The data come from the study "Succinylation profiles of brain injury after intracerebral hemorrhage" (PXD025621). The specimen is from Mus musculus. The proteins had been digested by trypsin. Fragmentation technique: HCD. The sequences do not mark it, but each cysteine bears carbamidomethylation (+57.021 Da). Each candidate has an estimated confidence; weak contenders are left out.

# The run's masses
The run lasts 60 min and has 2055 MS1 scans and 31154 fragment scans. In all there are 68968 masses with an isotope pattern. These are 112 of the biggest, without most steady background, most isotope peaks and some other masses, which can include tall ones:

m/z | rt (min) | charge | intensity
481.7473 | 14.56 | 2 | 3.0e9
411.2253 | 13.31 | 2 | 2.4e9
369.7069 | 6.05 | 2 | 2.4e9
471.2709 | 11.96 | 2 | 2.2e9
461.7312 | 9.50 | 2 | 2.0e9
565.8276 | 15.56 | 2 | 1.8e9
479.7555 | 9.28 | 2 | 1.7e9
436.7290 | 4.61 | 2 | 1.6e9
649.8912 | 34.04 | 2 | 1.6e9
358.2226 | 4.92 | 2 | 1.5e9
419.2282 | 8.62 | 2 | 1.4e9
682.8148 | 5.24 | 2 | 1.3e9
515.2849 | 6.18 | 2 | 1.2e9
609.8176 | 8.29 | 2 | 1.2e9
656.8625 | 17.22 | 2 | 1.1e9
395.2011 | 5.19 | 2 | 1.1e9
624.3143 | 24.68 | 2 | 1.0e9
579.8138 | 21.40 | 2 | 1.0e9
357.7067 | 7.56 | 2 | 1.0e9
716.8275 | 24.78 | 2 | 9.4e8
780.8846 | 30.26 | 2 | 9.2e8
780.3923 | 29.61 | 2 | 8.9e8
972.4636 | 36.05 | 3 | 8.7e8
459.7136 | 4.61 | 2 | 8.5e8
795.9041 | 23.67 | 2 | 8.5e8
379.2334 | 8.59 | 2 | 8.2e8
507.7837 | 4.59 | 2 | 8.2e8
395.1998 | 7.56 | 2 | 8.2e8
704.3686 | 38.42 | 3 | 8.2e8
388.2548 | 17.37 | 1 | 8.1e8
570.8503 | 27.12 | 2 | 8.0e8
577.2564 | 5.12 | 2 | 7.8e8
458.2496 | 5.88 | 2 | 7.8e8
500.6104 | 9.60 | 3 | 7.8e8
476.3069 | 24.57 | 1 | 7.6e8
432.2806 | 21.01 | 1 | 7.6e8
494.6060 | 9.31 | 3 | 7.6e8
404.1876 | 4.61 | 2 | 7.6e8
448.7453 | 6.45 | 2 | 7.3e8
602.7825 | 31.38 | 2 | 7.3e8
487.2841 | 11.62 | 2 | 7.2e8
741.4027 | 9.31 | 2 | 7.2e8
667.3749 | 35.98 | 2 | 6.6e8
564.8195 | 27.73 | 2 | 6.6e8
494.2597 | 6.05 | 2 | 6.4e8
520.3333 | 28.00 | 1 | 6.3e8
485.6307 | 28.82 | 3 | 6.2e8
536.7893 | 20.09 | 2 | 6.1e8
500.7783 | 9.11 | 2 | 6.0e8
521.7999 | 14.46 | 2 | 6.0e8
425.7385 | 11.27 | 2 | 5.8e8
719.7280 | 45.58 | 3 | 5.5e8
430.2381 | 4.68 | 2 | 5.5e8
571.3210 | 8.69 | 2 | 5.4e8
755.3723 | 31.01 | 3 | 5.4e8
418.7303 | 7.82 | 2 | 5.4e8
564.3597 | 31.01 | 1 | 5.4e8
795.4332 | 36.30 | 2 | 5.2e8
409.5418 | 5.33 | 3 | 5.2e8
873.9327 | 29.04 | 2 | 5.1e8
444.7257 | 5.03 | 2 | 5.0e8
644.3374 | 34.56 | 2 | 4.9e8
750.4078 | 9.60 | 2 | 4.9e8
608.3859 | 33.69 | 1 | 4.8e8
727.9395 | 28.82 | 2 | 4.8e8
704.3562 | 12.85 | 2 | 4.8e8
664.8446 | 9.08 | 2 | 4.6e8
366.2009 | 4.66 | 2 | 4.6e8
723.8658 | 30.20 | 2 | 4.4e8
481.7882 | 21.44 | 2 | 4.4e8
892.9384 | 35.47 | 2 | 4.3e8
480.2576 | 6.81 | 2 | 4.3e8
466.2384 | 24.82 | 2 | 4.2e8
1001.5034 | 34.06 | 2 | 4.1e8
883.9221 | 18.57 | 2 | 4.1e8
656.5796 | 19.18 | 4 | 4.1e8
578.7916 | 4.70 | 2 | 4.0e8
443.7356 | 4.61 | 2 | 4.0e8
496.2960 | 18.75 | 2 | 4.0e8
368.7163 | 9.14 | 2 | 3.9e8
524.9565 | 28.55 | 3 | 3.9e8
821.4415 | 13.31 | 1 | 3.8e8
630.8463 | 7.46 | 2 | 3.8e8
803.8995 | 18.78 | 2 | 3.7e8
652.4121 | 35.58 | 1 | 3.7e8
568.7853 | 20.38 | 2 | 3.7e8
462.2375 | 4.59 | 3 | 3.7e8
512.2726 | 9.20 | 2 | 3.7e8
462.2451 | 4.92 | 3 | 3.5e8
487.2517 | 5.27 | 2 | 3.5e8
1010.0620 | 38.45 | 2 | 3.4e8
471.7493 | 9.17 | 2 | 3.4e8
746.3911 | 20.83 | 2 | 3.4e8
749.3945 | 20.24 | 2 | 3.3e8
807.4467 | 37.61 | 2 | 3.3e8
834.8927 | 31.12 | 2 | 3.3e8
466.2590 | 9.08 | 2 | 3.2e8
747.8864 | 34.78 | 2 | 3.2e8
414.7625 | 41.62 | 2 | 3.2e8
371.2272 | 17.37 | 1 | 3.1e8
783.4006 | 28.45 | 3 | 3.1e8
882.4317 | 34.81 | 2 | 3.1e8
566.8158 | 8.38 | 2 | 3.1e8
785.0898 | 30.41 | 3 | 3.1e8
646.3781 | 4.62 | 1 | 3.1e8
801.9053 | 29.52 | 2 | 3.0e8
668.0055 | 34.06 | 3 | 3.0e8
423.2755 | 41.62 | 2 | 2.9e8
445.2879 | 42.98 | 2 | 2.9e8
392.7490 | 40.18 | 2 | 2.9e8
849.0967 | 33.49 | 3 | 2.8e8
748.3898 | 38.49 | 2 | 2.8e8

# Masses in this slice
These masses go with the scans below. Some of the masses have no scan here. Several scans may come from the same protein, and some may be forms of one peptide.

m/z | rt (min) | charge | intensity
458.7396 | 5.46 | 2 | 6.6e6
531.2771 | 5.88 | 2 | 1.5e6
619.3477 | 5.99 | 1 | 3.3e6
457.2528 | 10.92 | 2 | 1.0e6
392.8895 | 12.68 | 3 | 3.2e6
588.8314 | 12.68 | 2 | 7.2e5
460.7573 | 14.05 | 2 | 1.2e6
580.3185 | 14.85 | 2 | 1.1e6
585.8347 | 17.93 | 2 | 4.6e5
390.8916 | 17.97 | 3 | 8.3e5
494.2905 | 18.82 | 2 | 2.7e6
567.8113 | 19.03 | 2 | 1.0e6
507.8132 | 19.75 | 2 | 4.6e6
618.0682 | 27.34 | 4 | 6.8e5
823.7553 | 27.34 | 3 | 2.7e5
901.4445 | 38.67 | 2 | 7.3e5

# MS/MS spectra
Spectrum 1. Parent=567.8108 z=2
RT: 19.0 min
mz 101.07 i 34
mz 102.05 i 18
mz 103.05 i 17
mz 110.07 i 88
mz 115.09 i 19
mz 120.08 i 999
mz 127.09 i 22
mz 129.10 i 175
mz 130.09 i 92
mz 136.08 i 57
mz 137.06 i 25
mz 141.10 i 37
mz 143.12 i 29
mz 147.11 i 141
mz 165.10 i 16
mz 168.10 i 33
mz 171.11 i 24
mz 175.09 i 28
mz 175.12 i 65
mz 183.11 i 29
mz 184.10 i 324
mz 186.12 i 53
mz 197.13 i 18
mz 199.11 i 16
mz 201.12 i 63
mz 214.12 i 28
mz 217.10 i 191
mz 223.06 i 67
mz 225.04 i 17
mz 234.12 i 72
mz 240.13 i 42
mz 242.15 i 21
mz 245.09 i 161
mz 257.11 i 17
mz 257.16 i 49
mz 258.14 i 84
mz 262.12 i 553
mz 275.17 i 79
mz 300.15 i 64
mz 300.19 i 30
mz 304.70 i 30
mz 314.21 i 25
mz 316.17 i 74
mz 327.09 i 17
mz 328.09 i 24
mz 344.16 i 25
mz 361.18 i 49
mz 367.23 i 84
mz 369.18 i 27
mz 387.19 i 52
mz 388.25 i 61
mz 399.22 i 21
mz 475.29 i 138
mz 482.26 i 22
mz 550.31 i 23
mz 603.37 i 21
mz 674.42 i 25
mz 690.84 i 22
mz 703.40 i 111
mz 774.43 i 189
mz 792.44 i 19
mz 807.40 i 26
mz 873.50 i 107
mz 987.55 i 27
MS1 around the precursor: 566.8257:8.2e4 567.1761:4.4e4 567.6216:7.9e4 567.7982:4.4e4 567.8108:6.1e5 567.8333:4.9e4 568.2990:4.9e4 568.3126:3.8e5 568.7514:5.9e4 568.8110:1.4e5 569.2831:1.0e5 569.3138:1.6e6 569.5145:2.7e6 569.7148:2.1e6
Interpreted peaks: 147.11 -> y1+ +K, 275.17 -> y2+ +Q, 388.25 -> y3+ +L, 475.29 -> y4+ +S, 703.40 -> y5+ +K(+100.02), 774.43 -> y6+ +A, 873.50 -> y7+ +V, 987.55 -> y8+ +N, 262.12 -> b2+ +FN, 361.18 -> b3+ +V, 129.10 -> y1-H2O+, 130.09 -> y1-NH3+, 257.16 -> y2-H2O+, 258.14 -> y2-NH3+, 245.09 -> b2-NH3+, 344.16 -> b3-NH3+, 234.12 -> a2+, 143.12 -> internal VA-CO, 171.11 -> internal VA, 183.11 -> internal SL-H2O, 186.12 -> internal NV-CO, 201.12 -> internal SL, 214.12 -> internal NV, 242.15 -> internal LQ, 300.15 -> internal AK(+100.02), 399.22 -> internal VAK(+100.02), 101.07 -> Q immonium, 120.08 -> F immonium
Possible sequences:
* FNVAK(+100.02)SLQK, very high

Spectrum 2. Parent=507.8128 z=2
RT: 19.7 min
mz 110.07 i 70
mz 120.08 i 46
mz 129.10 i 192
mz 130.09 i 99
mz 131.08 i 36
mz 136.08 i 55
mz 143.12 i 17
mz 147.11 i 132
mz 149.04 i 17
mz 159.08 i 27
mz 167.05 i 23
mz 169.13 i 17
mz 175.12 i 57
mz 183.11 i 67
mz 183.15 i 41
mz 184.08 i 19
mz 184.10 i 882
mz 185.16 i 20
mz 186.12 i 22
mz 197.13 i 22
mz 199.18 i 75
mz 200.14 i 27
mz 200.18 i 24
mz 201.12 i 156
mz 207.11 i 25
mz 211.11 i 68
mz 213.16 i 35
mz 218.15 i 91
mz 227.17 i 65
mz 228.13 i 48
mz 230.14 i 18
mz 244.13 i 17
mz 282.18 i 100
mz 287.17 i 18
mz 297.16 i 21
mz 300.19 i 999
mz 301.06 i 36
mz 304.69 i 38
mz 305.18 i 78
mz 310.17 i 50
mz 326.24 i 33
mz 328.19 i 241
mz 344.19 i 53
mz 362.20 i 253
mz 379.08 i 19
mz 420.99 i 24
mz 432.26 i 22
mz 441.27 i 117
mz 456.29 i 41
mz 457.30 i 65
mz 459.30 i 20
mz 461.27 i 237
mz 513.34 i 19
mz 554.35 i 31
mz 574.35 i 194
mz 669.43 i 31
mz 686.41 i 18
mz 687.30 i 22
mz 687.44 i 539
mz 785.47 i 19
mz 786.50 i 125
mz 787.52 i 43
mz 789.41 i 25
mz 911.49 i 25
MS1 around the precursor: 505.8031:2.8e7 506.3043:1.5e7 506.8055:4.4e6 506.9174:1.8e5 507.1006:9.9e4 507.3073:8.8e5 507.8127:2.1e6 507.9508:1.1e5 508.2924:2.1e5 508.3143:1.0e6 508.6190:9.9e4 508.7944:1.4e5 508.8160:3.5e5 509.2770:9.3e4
Interpreted peaks: 147.11 -> y1+ +K, 218.15 -> y2+ +A, 305.18 -> y3+ +S, 362.20 -> y4+ +G, 461.27 -> y5+ +V, 574.35 -> y6+ +L, 687.44 -> y7+ +L, 786.50 -> y8+ +V, 328.19 -> b2+ +K(+100.02)V, 441.27 -> b3+ +L, 554.35 -> b4+ +L, 129.10 -> y1-H2O+, 130.09 -> y1-NH3+, 200.14 -> y2-H2O+, 287.17 -> y3-H2O+, 344.19 -> y4-H2O+, 669.43 -> y7-H2O+, 310.17 -> b2-H2O+, 201.12 -> a1+, 300.19 -> a2+, 131.08 -> internal SA-CO, 159.08 -> internal SA, 185.16 -> internal VL-CO, 199.18 -> internal LL-CO, 213.16 -> internal VL, 227.17 -> internal LL, 244.13 -> internal VGS, 326.24 -> internal VLL
Possible sequences:
* K(+100.02)VLLVGSAK, very high

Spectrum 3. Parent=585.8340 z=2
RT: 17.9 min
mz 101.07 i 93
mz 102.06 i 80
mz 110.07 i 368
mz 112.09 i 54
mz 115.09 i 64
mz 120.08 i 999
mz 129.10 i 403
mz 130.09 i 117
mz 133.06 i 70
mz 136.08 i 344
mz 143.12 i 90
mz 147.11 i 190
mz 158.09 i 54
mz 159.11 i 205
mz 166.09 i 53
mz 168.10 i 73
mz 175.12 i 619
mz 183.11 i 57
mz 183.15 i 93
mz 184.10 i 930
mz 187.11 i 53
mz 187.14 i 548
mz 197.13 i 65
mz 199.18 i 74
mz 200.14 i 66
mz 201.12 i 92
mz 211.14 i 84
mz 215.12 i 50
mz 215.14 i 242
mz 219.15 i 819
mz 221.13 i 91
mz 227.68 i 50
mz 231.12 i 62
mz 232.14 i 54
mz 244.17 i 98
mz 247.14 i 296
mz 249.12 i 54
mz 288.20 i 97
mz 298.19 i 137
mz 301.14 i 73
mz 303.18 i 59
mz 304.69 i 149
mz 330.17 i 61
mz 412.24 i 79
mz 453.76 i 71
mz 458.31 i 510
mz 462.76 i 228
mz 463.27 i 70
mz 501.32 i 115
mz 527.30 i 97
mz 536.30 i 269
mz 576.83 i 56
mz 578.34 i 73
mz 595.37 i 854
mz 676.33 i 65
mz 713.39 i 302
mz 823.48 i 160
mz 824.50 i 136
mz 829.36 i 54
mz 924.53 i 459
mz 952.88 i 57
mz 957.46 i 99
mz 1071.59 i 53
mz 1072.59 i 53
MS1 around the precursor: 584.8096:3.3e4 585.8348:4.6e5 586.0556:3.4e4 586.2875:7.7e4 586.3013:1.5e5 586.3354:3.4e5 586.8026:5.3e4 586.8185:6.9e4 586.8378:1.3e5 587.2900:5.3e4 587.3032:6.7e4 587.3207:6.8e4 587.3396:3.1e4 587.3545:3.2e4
Interpreted peaks: 175.12 -> y1+ +R, 288.20 -> y2+ +L, 458.31 -> y4+ +GL, 595.37 -> y5+ +H, 298.19 -> y5++, 823.48 -> y6+ +K(+100.02), 412.24 -> y6++, 924.53 -> y7+ +T, 462.76 -> y7++, 1071.59 -> y8+ +F, 536.30 -> y8++, 247.14 -> b2+ +VF, 158.09 -> y1-NH3+, 578.34 -> y5-NH3+, 453.76 -> y7-H2O++, 527.30 -> y8-H2O++, 219.15 -> a2+, 576.83 -> precursor-H2O++, 221.13 -> internal FT-CO, 249.12 -> internal FT, 330.17 -> internal TK(+100.02), 110.07 -> H immonium, 112.09 -> R-NH3 immonium, 120.08 -> F immonium, 1072.59 -> y8+ iso1
Possible sequences:
* VFTK(+100.02)HGLLR, very high

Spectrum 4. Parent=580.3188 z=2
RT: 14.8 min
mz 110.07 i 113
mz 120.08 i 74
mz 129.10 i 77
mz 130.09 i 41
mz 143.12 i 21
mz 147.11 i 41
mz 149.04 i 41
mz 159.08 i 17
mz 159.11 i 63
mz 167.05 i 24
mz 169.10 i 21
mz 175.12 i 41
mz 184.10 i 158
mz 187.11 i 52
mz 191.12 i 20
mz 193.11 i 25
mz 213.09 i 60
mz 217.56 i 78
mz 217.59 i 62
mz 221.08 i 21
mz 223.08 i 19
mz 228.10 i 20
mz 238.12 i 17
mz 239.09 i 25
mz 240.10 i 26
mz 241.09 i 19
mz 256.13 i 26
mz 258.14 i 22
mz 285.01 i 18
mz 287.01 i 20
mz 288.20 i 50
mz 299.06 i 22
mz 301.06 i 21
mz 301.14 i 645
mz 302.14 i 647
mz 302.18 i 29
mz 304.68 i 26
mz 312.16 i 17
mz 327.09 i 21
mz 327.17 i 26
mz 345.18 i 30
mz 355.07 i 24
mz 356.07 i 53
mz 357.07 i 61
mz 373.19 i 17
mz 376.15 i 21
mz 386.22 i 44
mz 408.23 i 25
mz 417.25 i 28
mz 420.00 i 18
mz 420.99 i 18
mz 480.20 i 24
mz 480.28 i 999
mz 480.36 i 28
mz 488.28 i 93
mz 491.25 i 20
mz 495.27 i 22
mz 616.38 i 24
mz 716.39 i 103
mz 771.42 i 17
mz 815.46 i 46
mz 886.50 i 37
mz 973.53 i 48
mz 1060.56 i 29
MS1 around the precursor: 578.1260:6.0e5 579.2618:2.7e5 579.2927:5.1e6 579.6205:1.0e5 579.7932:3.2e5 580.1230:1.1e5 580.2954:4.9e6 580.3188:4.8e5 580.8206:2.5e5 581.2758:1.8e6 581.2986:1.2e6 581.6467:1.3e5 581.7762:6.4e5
Interpreted peaks: 175.12 -> y1+ +R, 288.20 -> y2+ +L, 417.25 -> y3+ +E, 488.28 -> y4+ +A, 716.39 -> y5+ +K(+100.02), 815.46 -> y6+ +V, 408.23 -> y6++, 886.50 -> y7+ +A, 973.53 -> y8+ +S, 1060.56 -> y9+ +S, 187.11 -> b2+ +VS, 345.18 -> b4+ +SA, 169.10 -> b2-H2O+, 256.13 -> b3-H2O+, 327.17 -> b4-H2O+, 159.11 -> a2+
Possible sequences:
* VSSAVK(+100.02)AELR, very high

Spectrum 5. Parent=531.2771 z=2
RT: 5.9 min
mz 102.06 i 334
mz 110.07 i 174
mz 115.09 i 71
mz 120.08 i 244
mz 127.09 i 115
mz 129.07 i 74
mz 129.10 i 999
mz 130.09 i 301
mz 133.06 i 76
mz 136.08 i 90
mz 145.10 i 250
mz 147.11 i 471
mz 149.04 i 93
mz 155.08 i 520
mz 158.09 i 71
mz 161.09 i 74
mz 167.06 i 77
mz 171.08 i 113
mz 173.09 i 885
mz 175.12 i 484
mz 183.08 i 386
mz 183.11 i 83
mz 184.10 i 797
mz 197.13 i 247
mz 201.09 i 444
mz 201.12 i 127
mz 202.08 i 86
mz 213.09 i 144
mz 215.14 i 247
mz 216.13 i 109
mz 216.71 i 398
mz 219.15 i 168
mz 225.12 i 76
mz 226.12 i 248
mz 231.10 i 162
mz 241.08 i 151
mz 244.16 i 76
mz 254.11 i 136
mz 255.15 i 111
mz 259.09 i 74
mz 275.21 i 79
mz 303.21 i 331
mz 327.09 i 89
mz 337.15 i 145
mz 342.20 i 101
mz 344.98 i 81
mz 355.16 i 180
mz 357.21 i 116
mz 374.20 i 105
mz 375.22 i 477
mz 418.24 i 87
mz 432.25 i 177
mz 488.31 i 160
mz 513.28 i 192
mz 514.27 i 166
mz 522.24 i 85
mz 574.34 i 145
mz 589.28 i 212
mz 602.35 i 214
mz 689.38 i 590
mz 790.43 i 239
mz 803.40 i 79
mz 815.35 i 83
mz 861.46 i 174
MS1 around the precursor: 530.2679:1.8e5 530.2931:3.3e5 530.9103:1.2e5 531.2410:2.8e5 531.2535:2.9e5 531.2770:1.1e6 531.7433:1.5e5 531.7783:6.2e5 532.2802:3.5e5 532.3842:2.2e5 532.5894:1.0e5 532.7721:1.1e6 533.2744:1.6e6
Interpreted peaks: 147.11 -> y1+ +K, 375.22 -> y2+ +K(+100.02), 488.31 -> y3+ +L, 602.35 -> y4+ +N, 689.38 -> y5+ +S, 790.43 -> y6+ +T, 861.46 -> y7+ +A, 201.09 -> b2+ +EA, 129.10 -> y1-H2O+, 130.09 -> y1-NH3+, 357.21 -> y2-H2O+, 183.08 -> b2-H2O+, 254.11 -> b3-H2O+, 355.16 -> b4-H2O+, 102.06 -> a1+, 173.09 -> a2+
Possible sequences:
* EAATSNLK(+100.02)K, very high

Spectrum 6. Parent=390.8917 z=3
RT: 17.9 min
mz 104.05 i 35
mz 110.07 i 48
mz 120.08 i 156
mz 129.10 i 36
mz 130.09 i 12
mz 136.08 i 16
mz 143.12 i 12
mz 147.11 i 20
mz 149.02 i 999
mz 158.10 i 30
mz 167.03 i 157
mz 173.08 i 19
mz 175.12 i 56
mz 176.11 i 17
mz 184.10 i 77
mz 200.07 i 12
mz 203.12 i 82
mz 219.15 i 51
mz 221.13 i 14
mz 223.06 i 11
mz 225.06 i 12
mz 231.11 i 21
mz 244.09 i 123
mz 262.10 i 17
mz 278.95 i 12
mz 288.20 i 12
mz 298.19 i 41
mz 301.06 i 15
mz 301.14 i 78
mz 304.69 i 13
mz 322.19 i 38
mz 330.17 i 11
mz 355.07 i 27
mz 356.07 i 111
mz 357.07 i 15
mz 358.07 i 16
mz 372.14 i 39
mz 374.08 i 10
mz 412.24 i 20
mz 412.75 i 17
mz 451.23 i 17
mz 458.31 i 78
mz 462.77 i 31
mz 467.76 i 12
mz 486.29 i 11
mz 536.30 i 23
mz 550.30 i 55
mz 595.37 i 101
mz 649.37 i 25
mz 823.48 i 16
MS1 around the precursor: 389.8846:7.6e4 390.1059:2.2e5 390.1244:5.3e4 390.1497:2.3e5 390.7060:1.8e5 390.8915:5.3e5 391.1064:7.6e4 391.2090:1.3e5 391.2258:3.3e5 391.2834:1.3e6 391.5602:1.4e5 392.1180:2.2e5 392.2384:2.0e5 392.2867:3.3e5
Same neutral mass as scan 3, at another charge and at about the same time. Shared peaks include scan 3's y2+, y4+, y5+, y5++, y6+, y6++, y7++ and y8++.
Interpreted peaks: 175.12 -> y1+ +R, 288.20 -> y2+ +L, 458.31 -> y4+ +GL, 595.37 -> y5+ +H, 298.19 -> y5++, 823.48 -> y6+ +K(+100.02), 412.24 -> y6++, 462.77 -> y7++ +T, 536.30 -> y8++ +F, 219.15 -> a2+, 110.07 -> H immonium, 120.08 -> F immonium
Possible sequences:
* VFTK(+100.02)HGLLR, very high

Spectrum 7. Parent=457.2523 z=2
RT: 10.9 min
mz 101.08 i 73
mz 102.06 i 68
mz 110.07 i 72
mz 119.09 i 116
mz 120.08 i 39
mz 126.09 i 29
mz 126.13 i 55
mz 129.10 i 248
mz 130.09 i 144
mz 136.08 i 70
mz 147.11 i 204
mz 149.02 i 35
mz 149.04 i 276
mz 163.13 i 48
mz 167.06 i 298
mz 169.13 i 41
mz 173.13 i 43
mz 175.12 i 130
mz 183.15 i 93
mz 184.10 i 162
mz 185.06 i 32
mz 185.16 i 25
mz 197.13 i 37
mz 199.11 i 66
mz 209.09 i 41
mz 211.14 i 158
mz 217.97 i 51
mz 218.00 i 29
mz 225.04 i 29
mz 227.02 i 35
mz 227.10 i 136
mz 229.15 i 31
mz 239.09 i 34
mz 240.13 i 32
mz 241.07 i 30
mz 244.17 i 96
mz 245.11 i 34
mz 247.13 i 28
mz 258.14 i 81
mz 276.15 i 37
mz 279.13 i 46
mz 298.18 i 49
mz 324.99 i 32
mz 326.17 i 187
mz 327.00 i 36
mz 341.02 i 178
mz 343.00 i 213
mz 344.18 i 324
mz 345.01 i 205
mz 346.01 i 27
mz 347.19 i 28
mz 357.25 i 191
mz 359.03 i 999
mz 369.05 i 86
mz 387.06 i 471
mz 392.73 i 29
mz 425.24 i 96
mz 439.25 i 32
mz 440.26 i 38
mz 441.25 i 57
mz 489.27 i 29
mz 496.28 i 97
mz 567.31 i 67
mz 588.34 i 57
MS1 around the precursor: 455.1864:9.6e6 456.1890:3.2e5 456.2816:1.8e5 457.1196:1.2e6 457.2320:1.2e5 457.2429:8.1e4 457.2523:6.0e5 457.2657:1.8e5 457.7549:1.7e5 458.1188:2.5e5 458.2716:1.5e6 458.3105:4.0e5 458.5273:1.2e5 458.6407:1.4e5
Interpreted peaks: 147.11 -> y1+ +K, 244.17 -> y2+ +P, 588.34 -> y6+, 326.17 -> b2+ +K(+100.02)P, 496.28 -> b4+ +AV, 129.10 -> y1-H2O+, 130.09 -> y1-NH3+, 298.18 -> a2+
Possible sequences:
* K(+100.02)PAVSSPK, high

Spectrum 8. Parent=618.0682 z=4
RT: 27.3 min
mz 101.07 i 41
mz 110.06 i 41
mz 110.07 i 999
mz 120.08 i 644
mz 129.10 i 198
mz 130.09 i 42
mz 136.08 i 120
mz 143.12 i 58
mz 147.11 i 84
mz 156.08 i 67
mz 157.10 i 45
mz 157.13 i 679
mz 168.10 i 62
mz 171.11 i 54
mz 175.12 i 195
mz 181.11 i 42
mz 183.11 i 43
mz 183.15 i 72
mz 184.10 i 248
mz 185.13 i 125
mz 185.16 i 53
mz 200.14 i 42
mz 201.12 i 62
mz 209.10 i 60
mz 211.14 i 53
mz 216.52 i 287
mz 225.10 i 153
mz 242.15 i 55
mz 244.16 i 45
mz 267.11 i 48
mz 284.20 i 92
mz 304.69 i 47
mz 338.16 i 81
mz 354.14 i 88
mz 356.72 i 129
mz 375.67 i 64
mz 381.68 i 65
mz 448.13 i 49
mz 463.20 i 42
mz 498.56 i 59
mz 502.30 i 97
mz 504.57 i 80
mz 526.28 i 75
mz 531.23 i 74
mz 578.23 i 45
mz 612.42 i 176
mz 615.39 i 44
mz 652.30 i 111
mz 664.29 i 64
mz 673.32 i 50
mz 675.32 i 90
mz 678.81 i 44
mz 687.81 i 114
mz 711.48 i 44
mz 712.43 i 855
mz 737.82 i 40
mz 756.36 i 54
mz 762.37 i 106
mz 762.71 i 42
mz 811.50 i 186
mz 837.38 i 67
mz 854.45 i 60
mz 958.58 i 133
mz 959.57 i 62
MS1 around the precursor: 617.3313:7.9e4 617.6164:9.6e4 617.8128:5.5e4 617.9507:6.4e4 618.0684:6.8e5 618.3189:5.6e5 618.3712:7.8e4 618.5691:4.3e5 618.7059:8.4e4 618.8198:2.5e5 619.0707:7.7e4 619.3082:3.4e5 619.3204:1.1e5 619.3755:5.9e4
Interpreted peaks: 175.12 -> y1+ +R, 502.30 -> y3+ +VK(+100.02), 168.10 -> y3+++, 615.39 -> y4+ +L, 712.43 -> y5+ +P, 356.72 -> y5++, 811.50 -> y6+ +V, 958.58 -> y7+ +F, 854.45 -> y14++, 185.13 -> b2+ +AI, 675.32 -> b6+, 338.16 -> b6++, 381.68 -> b7++ +S, 531.23 -> b10++ +PSD, 652.30 -> b12++ +LE, 687.81 -> b13++ +A, 756.36 -> b14++ +H, 504.57 -> b14+++, 678.81 -> b13-H2O++, 157.13 -> a2+, 244.16 -> a3+, 181.11 -> internal AH-CO, 183.11 -> internal IS-H2O, 183.15 -> internal PL-CO, 201.12 -> internal IS, 209.10 -> internal AH, 211.14 -> internal PL, 225.10 -> internal SH, 267.11 -> internal HE, 354.14 -> internal SHE, 110.07 -> H immonium, 120.08 -> F immonium
Possible sequences:
* AISHEHSPSDLEAHFVPLVK(+100.02)R, very high

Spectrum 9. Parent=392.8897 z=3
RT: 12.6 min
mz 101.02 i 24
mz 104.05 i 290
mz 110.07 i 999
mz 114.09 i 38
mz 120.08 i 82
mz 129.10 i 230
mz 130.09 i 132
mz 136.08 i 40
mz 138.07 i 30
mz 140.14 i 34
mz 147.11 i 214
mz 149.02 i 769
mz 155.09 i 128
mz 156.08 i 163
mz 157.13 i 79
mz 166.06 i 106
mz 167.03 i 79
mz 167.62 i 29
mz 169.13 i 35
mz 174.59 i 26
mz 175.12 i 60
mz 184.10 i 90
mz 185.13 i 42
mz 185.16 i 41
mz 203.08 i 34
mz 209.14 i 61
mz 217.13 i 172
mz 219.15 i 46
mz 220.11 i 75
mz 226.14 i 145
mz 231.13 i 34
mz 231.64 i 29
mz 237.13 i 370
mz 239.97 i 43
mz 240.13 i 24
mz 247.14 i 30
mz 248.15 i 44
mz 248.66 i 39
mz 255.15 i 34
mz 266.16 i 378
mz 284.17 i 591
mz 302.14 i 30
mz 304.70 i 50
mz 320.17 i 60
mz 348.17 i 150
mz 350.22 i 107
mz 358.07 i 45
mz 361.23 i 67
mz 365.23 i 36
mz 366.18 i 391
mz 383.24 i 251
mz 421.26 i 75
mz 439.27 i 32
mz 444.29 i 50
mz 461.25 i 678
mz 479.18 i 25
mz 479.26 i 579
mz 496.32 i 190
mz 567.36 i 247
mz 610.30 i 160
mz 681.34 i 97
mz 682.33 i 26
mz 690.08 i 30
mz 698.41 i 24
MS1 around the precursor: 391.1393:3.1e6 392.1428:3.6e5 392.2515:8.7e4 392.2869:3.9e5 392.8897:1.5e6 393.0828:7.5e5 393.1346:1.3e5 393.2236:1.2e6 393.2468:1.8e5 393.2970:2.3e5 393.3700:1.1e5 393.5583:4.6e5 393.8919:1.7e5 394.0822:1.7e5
Interpreted peaks: 147.11 -> y1+ +K, 284.17 -> y2+ +H, 383.24 -> y3+ +V, 496.32 -> y4+ +L, 248.66 -> y4++, 567.36 -> y5+ +A, 698.41 -> y6+ +M, 366.18 -> b2+ +HK(+100.02), 479.26 -> b3+ +L, 240.13 -> b3++, 610.30 -> b4+ +M, 681.34 -> b5+ +A, 129.10 -> y1-H2O+, 130.09 -> y1-NH3+, 266.16 -> y2-H2O+, 365.23 -> y3-H2O+, 348.17 -> b2-H2O+, 174.59 -> b2-H2O++, 461.25 -> b3-H2O+, 231.13 -> b3-H2O++, 157.13 -> internal AL-CO, 185.13 -> internal AL, 203.08 -> internal MA, 209.14 -> internal VH-CO, 237.13 -> internal VH, 350.22 -> internal LVH, 421.26 -> internal ALVH, 104.05 -> M immonium, 110.07 -> H immonium
Possible sequences:
* HK(+100.02)LMALVHK, very high

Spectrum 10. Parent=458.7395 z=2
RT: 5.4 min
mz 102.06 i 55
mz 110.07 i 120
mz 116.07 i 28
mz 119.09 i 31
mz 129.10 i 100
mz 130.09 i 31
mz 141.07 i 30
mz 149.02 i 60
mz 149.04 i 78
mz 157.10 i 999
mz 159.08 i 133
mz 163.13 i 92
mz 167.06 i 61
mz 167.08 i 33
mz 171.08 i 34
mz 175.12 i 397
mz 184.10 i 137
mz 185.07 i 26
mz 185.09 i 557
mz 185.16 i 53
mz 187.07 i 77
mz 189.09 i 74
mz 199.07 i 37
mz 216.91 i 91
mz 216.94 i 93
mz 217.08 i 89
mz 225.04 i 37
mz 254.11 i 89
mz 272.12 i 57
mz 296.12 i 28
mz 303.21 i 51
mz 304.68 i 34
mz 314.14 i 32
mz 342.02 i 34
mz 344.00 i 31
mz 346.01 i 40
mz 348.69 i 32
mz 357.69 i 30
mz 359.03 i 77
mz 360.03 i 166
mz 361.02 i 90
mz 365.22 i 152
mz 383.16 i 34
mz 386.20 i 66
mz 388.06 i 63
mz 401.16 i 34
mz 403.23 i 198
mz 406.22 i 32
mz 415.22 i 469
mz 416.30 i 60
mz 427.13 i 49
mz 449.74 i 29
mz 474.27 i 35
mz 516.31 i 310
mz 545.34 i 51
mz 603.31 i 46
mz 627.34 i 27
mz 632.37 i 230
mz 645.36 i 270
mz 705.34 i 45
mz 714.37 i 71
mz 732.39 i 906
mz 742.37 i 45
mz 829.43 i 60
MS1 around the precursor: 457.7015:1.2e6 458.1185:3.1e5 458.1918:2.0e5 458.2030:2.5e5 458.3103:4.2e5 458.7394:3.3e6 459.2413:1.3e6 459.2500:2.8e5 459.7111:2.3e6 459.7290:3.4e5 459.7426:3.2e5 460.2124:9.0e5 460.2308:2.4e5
Interpreted peaks: 175.12 -> y1+ +R, 403.23 -> y2+ +K(+100.02), 516.31 -> y3+ +I, 645.36 -> y4+ +E, 732.39 -> y5+ +S, 829.43 -> y6+ +P, 415.22 -> y6++, 185.09 -> b2+ +SP, 272.12 -> b3+ +S, 401.16 -> b4+ +E, 742.37 -> b6+ +IK(+100.02), 386.20 -> y2-NH3+, 627.34 -> y4-H2O+, 714.37 -> y5-H2O+, 357.69 -> y5-H2O++, 406.22 -> y6-H2O++, 167.08 -> b2-H2O+, 254.11 -> b3-H2O+, 383.16 -> b4-H2O+, 157.10 -> a2+, 449.74 -> precursor-H2O++, 189.09 -> internal SE-CO, 199.07 -> internal SE-H2O, 217.08 -> internal SE, 296.12 -> internal PSE-H2O, 314.14 -> internal PSE, 102.06 -> E immonium
Possible sequences:
* SPSEIK(+100.02)R, very high

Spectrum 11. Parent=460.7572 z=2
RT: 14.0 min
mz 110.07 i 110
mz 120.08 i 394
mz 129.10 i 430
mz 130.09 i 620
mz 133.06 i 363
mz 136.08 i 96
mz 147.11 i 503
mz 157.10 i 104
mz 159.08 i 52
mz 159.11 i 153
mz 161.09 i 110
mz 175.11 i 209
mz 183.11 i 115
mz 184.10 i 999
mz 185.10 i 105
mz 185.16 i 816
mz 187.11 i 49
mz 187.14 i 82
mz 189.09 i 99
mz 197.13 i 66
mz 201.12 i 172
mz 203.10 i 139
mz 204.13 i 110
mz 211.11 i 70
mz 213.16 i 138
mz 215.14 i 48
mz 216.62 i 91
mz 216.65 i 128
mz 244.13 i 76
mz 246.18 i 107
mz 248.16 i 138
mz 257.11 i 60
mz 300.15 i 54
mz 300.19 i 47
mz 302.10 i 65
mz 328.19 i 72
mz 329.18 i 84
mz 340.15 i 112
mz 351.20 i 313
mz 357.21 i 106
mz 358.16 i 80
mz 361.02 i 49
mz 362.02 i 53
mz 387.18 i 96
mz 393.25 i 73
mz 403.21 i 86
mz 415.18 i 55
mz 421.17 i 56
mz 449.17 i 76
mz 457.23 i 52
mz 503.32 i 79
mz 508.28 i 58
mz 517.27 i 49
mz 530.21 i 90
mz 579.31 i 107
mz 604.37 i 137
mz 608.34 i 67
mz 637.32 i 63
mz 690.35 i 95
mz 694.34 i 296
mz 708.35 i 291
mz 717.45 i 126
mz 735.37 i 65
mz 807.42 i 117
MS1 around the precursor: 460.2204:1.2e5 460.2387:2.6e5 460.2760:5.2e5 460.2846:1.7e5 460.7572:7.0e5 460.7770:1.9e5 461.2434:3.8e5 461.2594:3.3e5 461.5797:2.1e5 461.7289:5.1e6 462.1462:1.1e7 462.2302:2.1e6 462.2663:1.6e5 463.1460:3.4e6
Interpreted peaks: 147.11 -> y1+ +K, 204.13 -> y2+ +G, 351.20 -> y3+ +F, 579.31 -> y4+ +K(+100.02), 708.35 -> y5+ +E, 807.42 -> y6+ +V, 213.16 -> b2+ +LV, 129.10 -> y1-H2O+, 130.09 -> y1-NH3+, 187.11 -> y2-NH3+, 690.35 -> y5-H2O+, 185.16 -> a2+, 457.23 -> internal VEK(+100.02), 120.08 -> F immonium
Possible sequences:
* LVEK(+100.02)FGK, very high

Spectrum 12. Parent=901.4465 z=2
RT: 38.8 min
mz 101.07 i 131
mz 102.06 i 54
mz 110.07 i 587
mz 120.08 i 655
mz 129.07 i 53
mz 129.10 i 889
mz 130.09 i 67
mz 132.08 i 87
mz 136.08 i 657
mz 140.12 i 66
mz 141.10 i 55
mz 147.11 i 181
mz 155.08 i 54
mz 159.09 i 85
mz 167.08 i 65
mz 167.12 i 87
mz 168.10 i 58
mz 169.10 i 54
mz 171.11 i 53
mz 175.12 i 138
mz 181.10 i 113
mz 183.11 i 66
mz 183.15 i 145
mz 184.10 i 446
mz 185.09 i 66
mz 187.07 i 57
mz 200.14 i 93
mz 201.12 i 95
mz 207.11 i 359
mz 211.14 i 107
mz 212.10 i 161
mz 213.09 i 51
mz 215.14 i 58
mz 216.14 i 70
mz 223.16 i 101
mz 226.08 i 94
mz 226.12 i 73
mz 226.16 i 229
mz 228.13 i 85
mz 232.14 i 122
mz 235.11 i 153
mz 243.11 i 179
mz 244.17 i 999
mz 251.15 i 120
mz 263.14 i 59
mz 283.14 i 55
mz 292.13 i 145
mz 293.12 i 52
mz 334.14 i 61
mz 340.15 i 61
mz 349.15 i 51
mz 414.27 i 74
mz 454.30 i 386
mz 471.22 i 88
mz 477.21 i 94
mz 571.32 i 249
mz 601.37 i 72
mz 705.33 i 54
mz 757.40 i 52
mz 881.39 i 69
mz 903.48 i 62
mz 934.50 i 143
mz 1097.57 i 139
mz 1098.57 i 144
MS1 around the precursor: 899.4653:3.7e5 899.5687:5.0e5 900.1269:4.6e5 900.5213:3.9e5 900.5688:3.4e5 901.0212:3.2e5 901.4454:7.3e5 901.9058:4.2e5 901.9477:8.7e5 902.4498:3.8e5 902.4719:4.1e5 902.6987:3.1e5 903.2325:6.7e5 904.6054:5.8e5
Interpreted peaks: 147.11 -> y1+ +K, 244.17 -> y2+ +P, 454.30 -> y4+ +PL, 601.37 -> y5+ +F, 934.50 -> y8+ +GEF, 1097.57 -> y9+ +Y, 235.11 -> b2+ +SF, 349.15 -> b3+ +N, 477.21 -> b4+ +Q, 705.33 -> b5+ +K(+100.02), 129.10 -> y1-H2O+, 130.09 -> y1-NH3+, 226.16 -> y2-H2O+, 207.11 -> a2+, 334.14 -> internal GEF, 471.22 -> internal NQK(+100.02), 101.07 -> Q immonium, 102.06 -> E immonium, 120.08 -> F immonium, 136.08 -> Y immonium, 1098.57 -> y9+ iso1
Possible sequences:
* SFNQK(+100.02)YGEFFPLPK, very high

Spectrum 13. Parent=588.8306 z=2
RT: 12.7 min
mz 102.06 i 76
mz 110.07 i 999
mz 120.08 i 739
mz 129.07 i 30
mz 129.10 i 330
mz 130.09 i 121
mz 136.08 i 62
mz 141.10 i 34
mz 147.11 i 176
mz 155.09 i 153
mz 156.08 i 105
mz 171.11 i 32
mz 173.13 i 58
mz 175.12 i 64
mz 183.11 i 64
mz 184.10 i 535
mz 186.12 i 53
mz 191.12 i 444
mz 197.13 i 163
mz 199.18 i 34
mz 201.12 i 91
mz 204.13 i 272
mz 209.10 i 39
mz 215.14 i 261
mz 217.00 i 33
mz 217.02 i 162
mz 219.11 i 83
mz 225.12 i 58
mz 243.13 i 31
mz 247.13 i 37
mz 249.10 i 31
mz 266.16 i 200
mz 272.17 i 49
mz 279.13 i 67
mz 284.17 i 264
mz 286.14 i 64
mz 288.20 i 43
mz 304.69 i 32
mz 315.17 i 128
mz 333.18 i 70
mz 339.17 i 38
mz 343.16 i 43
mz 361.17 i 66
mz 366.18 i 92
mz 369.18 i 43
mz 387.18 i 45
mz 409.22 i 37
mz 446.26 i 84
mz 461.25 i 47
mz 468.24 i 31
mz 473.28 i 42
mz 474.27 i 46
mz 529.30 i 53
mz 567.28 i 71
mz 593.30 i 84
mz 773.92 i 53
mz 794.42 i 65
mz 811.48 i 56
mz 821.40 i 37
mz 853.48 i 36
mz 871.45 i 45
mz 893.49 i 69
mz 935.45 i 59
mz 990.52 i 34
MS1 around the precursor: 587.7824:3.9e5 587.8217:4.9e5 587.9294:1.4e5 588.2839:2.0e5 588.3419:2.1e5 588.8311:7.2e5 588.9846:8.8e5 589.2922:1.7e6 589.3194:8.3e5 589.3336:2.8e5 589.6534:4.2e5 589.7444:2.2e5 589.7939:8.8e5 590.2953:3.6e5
Same neutral mass as scan 9, in a different charge state and at about the same time. Shared peaks include that scan's b2+, y1+ and y2+.
Interpreted peaks: 147.11 -> y1+ +K, 284.17 -> y2+ +H, 811.48 -> y7+, 366.18 -> b2+ +HK(+100.02), 794.42 -> b6+, 893.49 -> b7+ +V, 129.10 -> y1-H2O+, 130.09 -> y1-NH3+, 266.16 -> y2-H2O+, 461.25 -> b3-H2O+, 110.07 -> H immonium
Possible sequences:
* HK(+100.02)LMALVHK, very high

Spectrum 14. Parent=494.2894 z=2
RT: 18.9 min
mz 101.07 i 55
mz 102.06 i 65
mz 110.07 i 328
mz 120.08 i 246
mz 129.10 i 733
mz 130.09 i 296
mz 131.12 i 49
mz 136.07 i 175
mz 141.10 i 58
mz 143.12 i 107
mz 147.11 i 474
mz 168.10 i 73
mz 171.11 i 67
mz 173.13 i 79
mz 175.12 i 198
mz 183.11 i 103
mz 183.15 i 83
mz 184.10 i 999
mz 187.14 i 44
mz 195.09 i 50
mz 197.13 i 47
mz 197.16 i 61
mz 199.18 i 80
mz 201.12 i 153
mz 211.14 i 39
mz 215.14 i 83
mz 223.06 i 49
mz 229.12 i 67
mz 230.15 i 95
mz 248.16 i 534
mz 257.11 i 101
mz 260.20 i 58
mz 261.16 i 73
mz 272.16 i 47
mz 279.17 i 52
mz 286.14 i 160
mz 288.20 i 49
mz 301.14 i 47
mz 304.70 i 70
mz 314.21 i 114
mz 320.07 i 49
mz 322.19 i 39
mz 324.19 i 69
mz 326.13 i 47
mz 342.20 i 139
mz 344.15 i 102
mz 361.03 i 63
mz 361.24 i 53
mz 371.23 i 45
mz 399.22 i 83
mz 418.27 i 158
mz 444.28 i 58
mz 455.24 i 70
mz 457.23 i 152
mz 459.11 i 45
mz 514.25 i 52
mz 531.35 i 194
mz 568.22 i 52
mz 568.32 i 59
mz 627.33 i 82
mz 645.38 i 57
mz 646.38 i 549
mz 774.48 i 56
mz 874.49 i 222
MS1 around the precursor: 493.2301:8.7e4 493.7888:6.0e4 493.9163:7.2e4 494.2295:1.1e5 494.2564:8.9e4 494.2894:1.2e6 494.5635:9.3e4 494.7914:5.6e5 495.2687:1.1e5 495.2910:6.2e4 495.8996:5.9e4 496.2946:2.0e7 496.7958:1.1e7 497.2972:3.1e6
Interpreted peaks: 147.11 -> y1+ +K, 248.16 -> y2+ +T, 361.24 -> y3+ +I, 418.27 -> y4+ +G, 531.35 -> y5+ +L, 646.38 -> y6+ +D, 874.49 -> y7+ +K(+100.02), 342.20 -> b2+ +LK(+100.02), 457.23 -> b3+ +D, 627.33 -> b5+ +LG, 129.10 -> y1-H2O+, 130.09 -> y1-NH3+, 230.15 -> y2-H2O+, 201.12 -> y4-NH3++, 324.19 -> b2-H2O+, 314.21 -> a2+, 272.16 -> internal GIT, 286.14 -> internal DLG, 399.22 -> internal DLGI, 514.25 -> internal K(+100.02)DLG
Possible sequences:
* LK(+100.02)DLGITK, very high

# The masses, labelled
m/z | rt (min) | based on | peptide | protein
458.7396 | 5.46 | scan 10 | SPSEIK(+100.02)R | Xpnpep3
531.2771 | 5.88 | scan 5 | EAATSNLK(+100.02)K | Ppp2r1a
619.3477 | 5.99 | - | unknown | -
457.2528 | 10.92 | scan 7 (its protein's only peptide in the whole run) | K(+100.02)PAVSSPK | Mtus2 (rests on one peptide)
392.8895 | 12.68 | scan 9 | HK(+100.02)LMALVHK | Xpnpep3
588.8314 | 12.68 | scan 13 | HK(+100.02)LMALVHK | Xpnpep3
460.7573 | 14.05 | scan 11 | LVEK(+100.02)FGK | Ppp2r1a
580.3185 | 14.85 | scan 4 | VSSAVK(+100.02)AELR | Ppp2r1a
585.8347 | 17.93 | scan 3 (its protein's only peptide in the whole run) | VFTK(+100.02)HGLLR | Grpel1 (rests on one peptide)
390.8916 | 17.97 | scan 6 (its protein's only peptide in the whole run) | VFTK(+100.02)HGLLR | Grpel1 (rests on one peptide)
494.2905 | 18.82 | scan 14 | LK(+100.02)DLGITK | Xpnpep3
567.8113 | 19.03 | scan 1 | FNVAK(+100.02)SLQK | Ppp2r1a (or a close relative)
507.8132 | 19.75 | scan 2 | K(+100.02)VLLVGSAK | Wars2
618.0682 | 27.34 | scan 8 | AISHEHSPSDLEAHFVPLVK(+100.02)R | Ppp2r1a
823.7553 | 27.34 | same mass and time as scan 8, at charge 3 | AISHEHSPSDLEAHFVPLVK(+100.02)R | Ppp2r1a
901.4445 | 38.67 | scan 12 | SFNQK(+100.02)YGEFFPLPK | Wars2

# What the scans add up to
- Scans 1, 4, 5, 8 and 11: 5 peptides of Serine/threonine-protein phosphatase 2A 65 kDa regulatory subunit A alpha isoform (Ppp2r1a, Q76MZ3). These scans cover residues 114-134, 158-167, 460-475 and 538-546 of its 589 residues. 1 of the peptides could also come from a close relative.
- Scans 2 and 12: 2 peptides of Tryptophan--tRNA ligase, mitochondrial (Wars2, Q9CYK1). These scans cover residues 195-208 and 333-341 of its 360 residues.
- Scans 9, 10, 13 and 14: 3 peptides of Xaa-Pro aminopeptidase 3 (Xpnpep3, B7ZMP1). These scans cover residues 77-85, 248-254 and 396-403 of its 506 residues.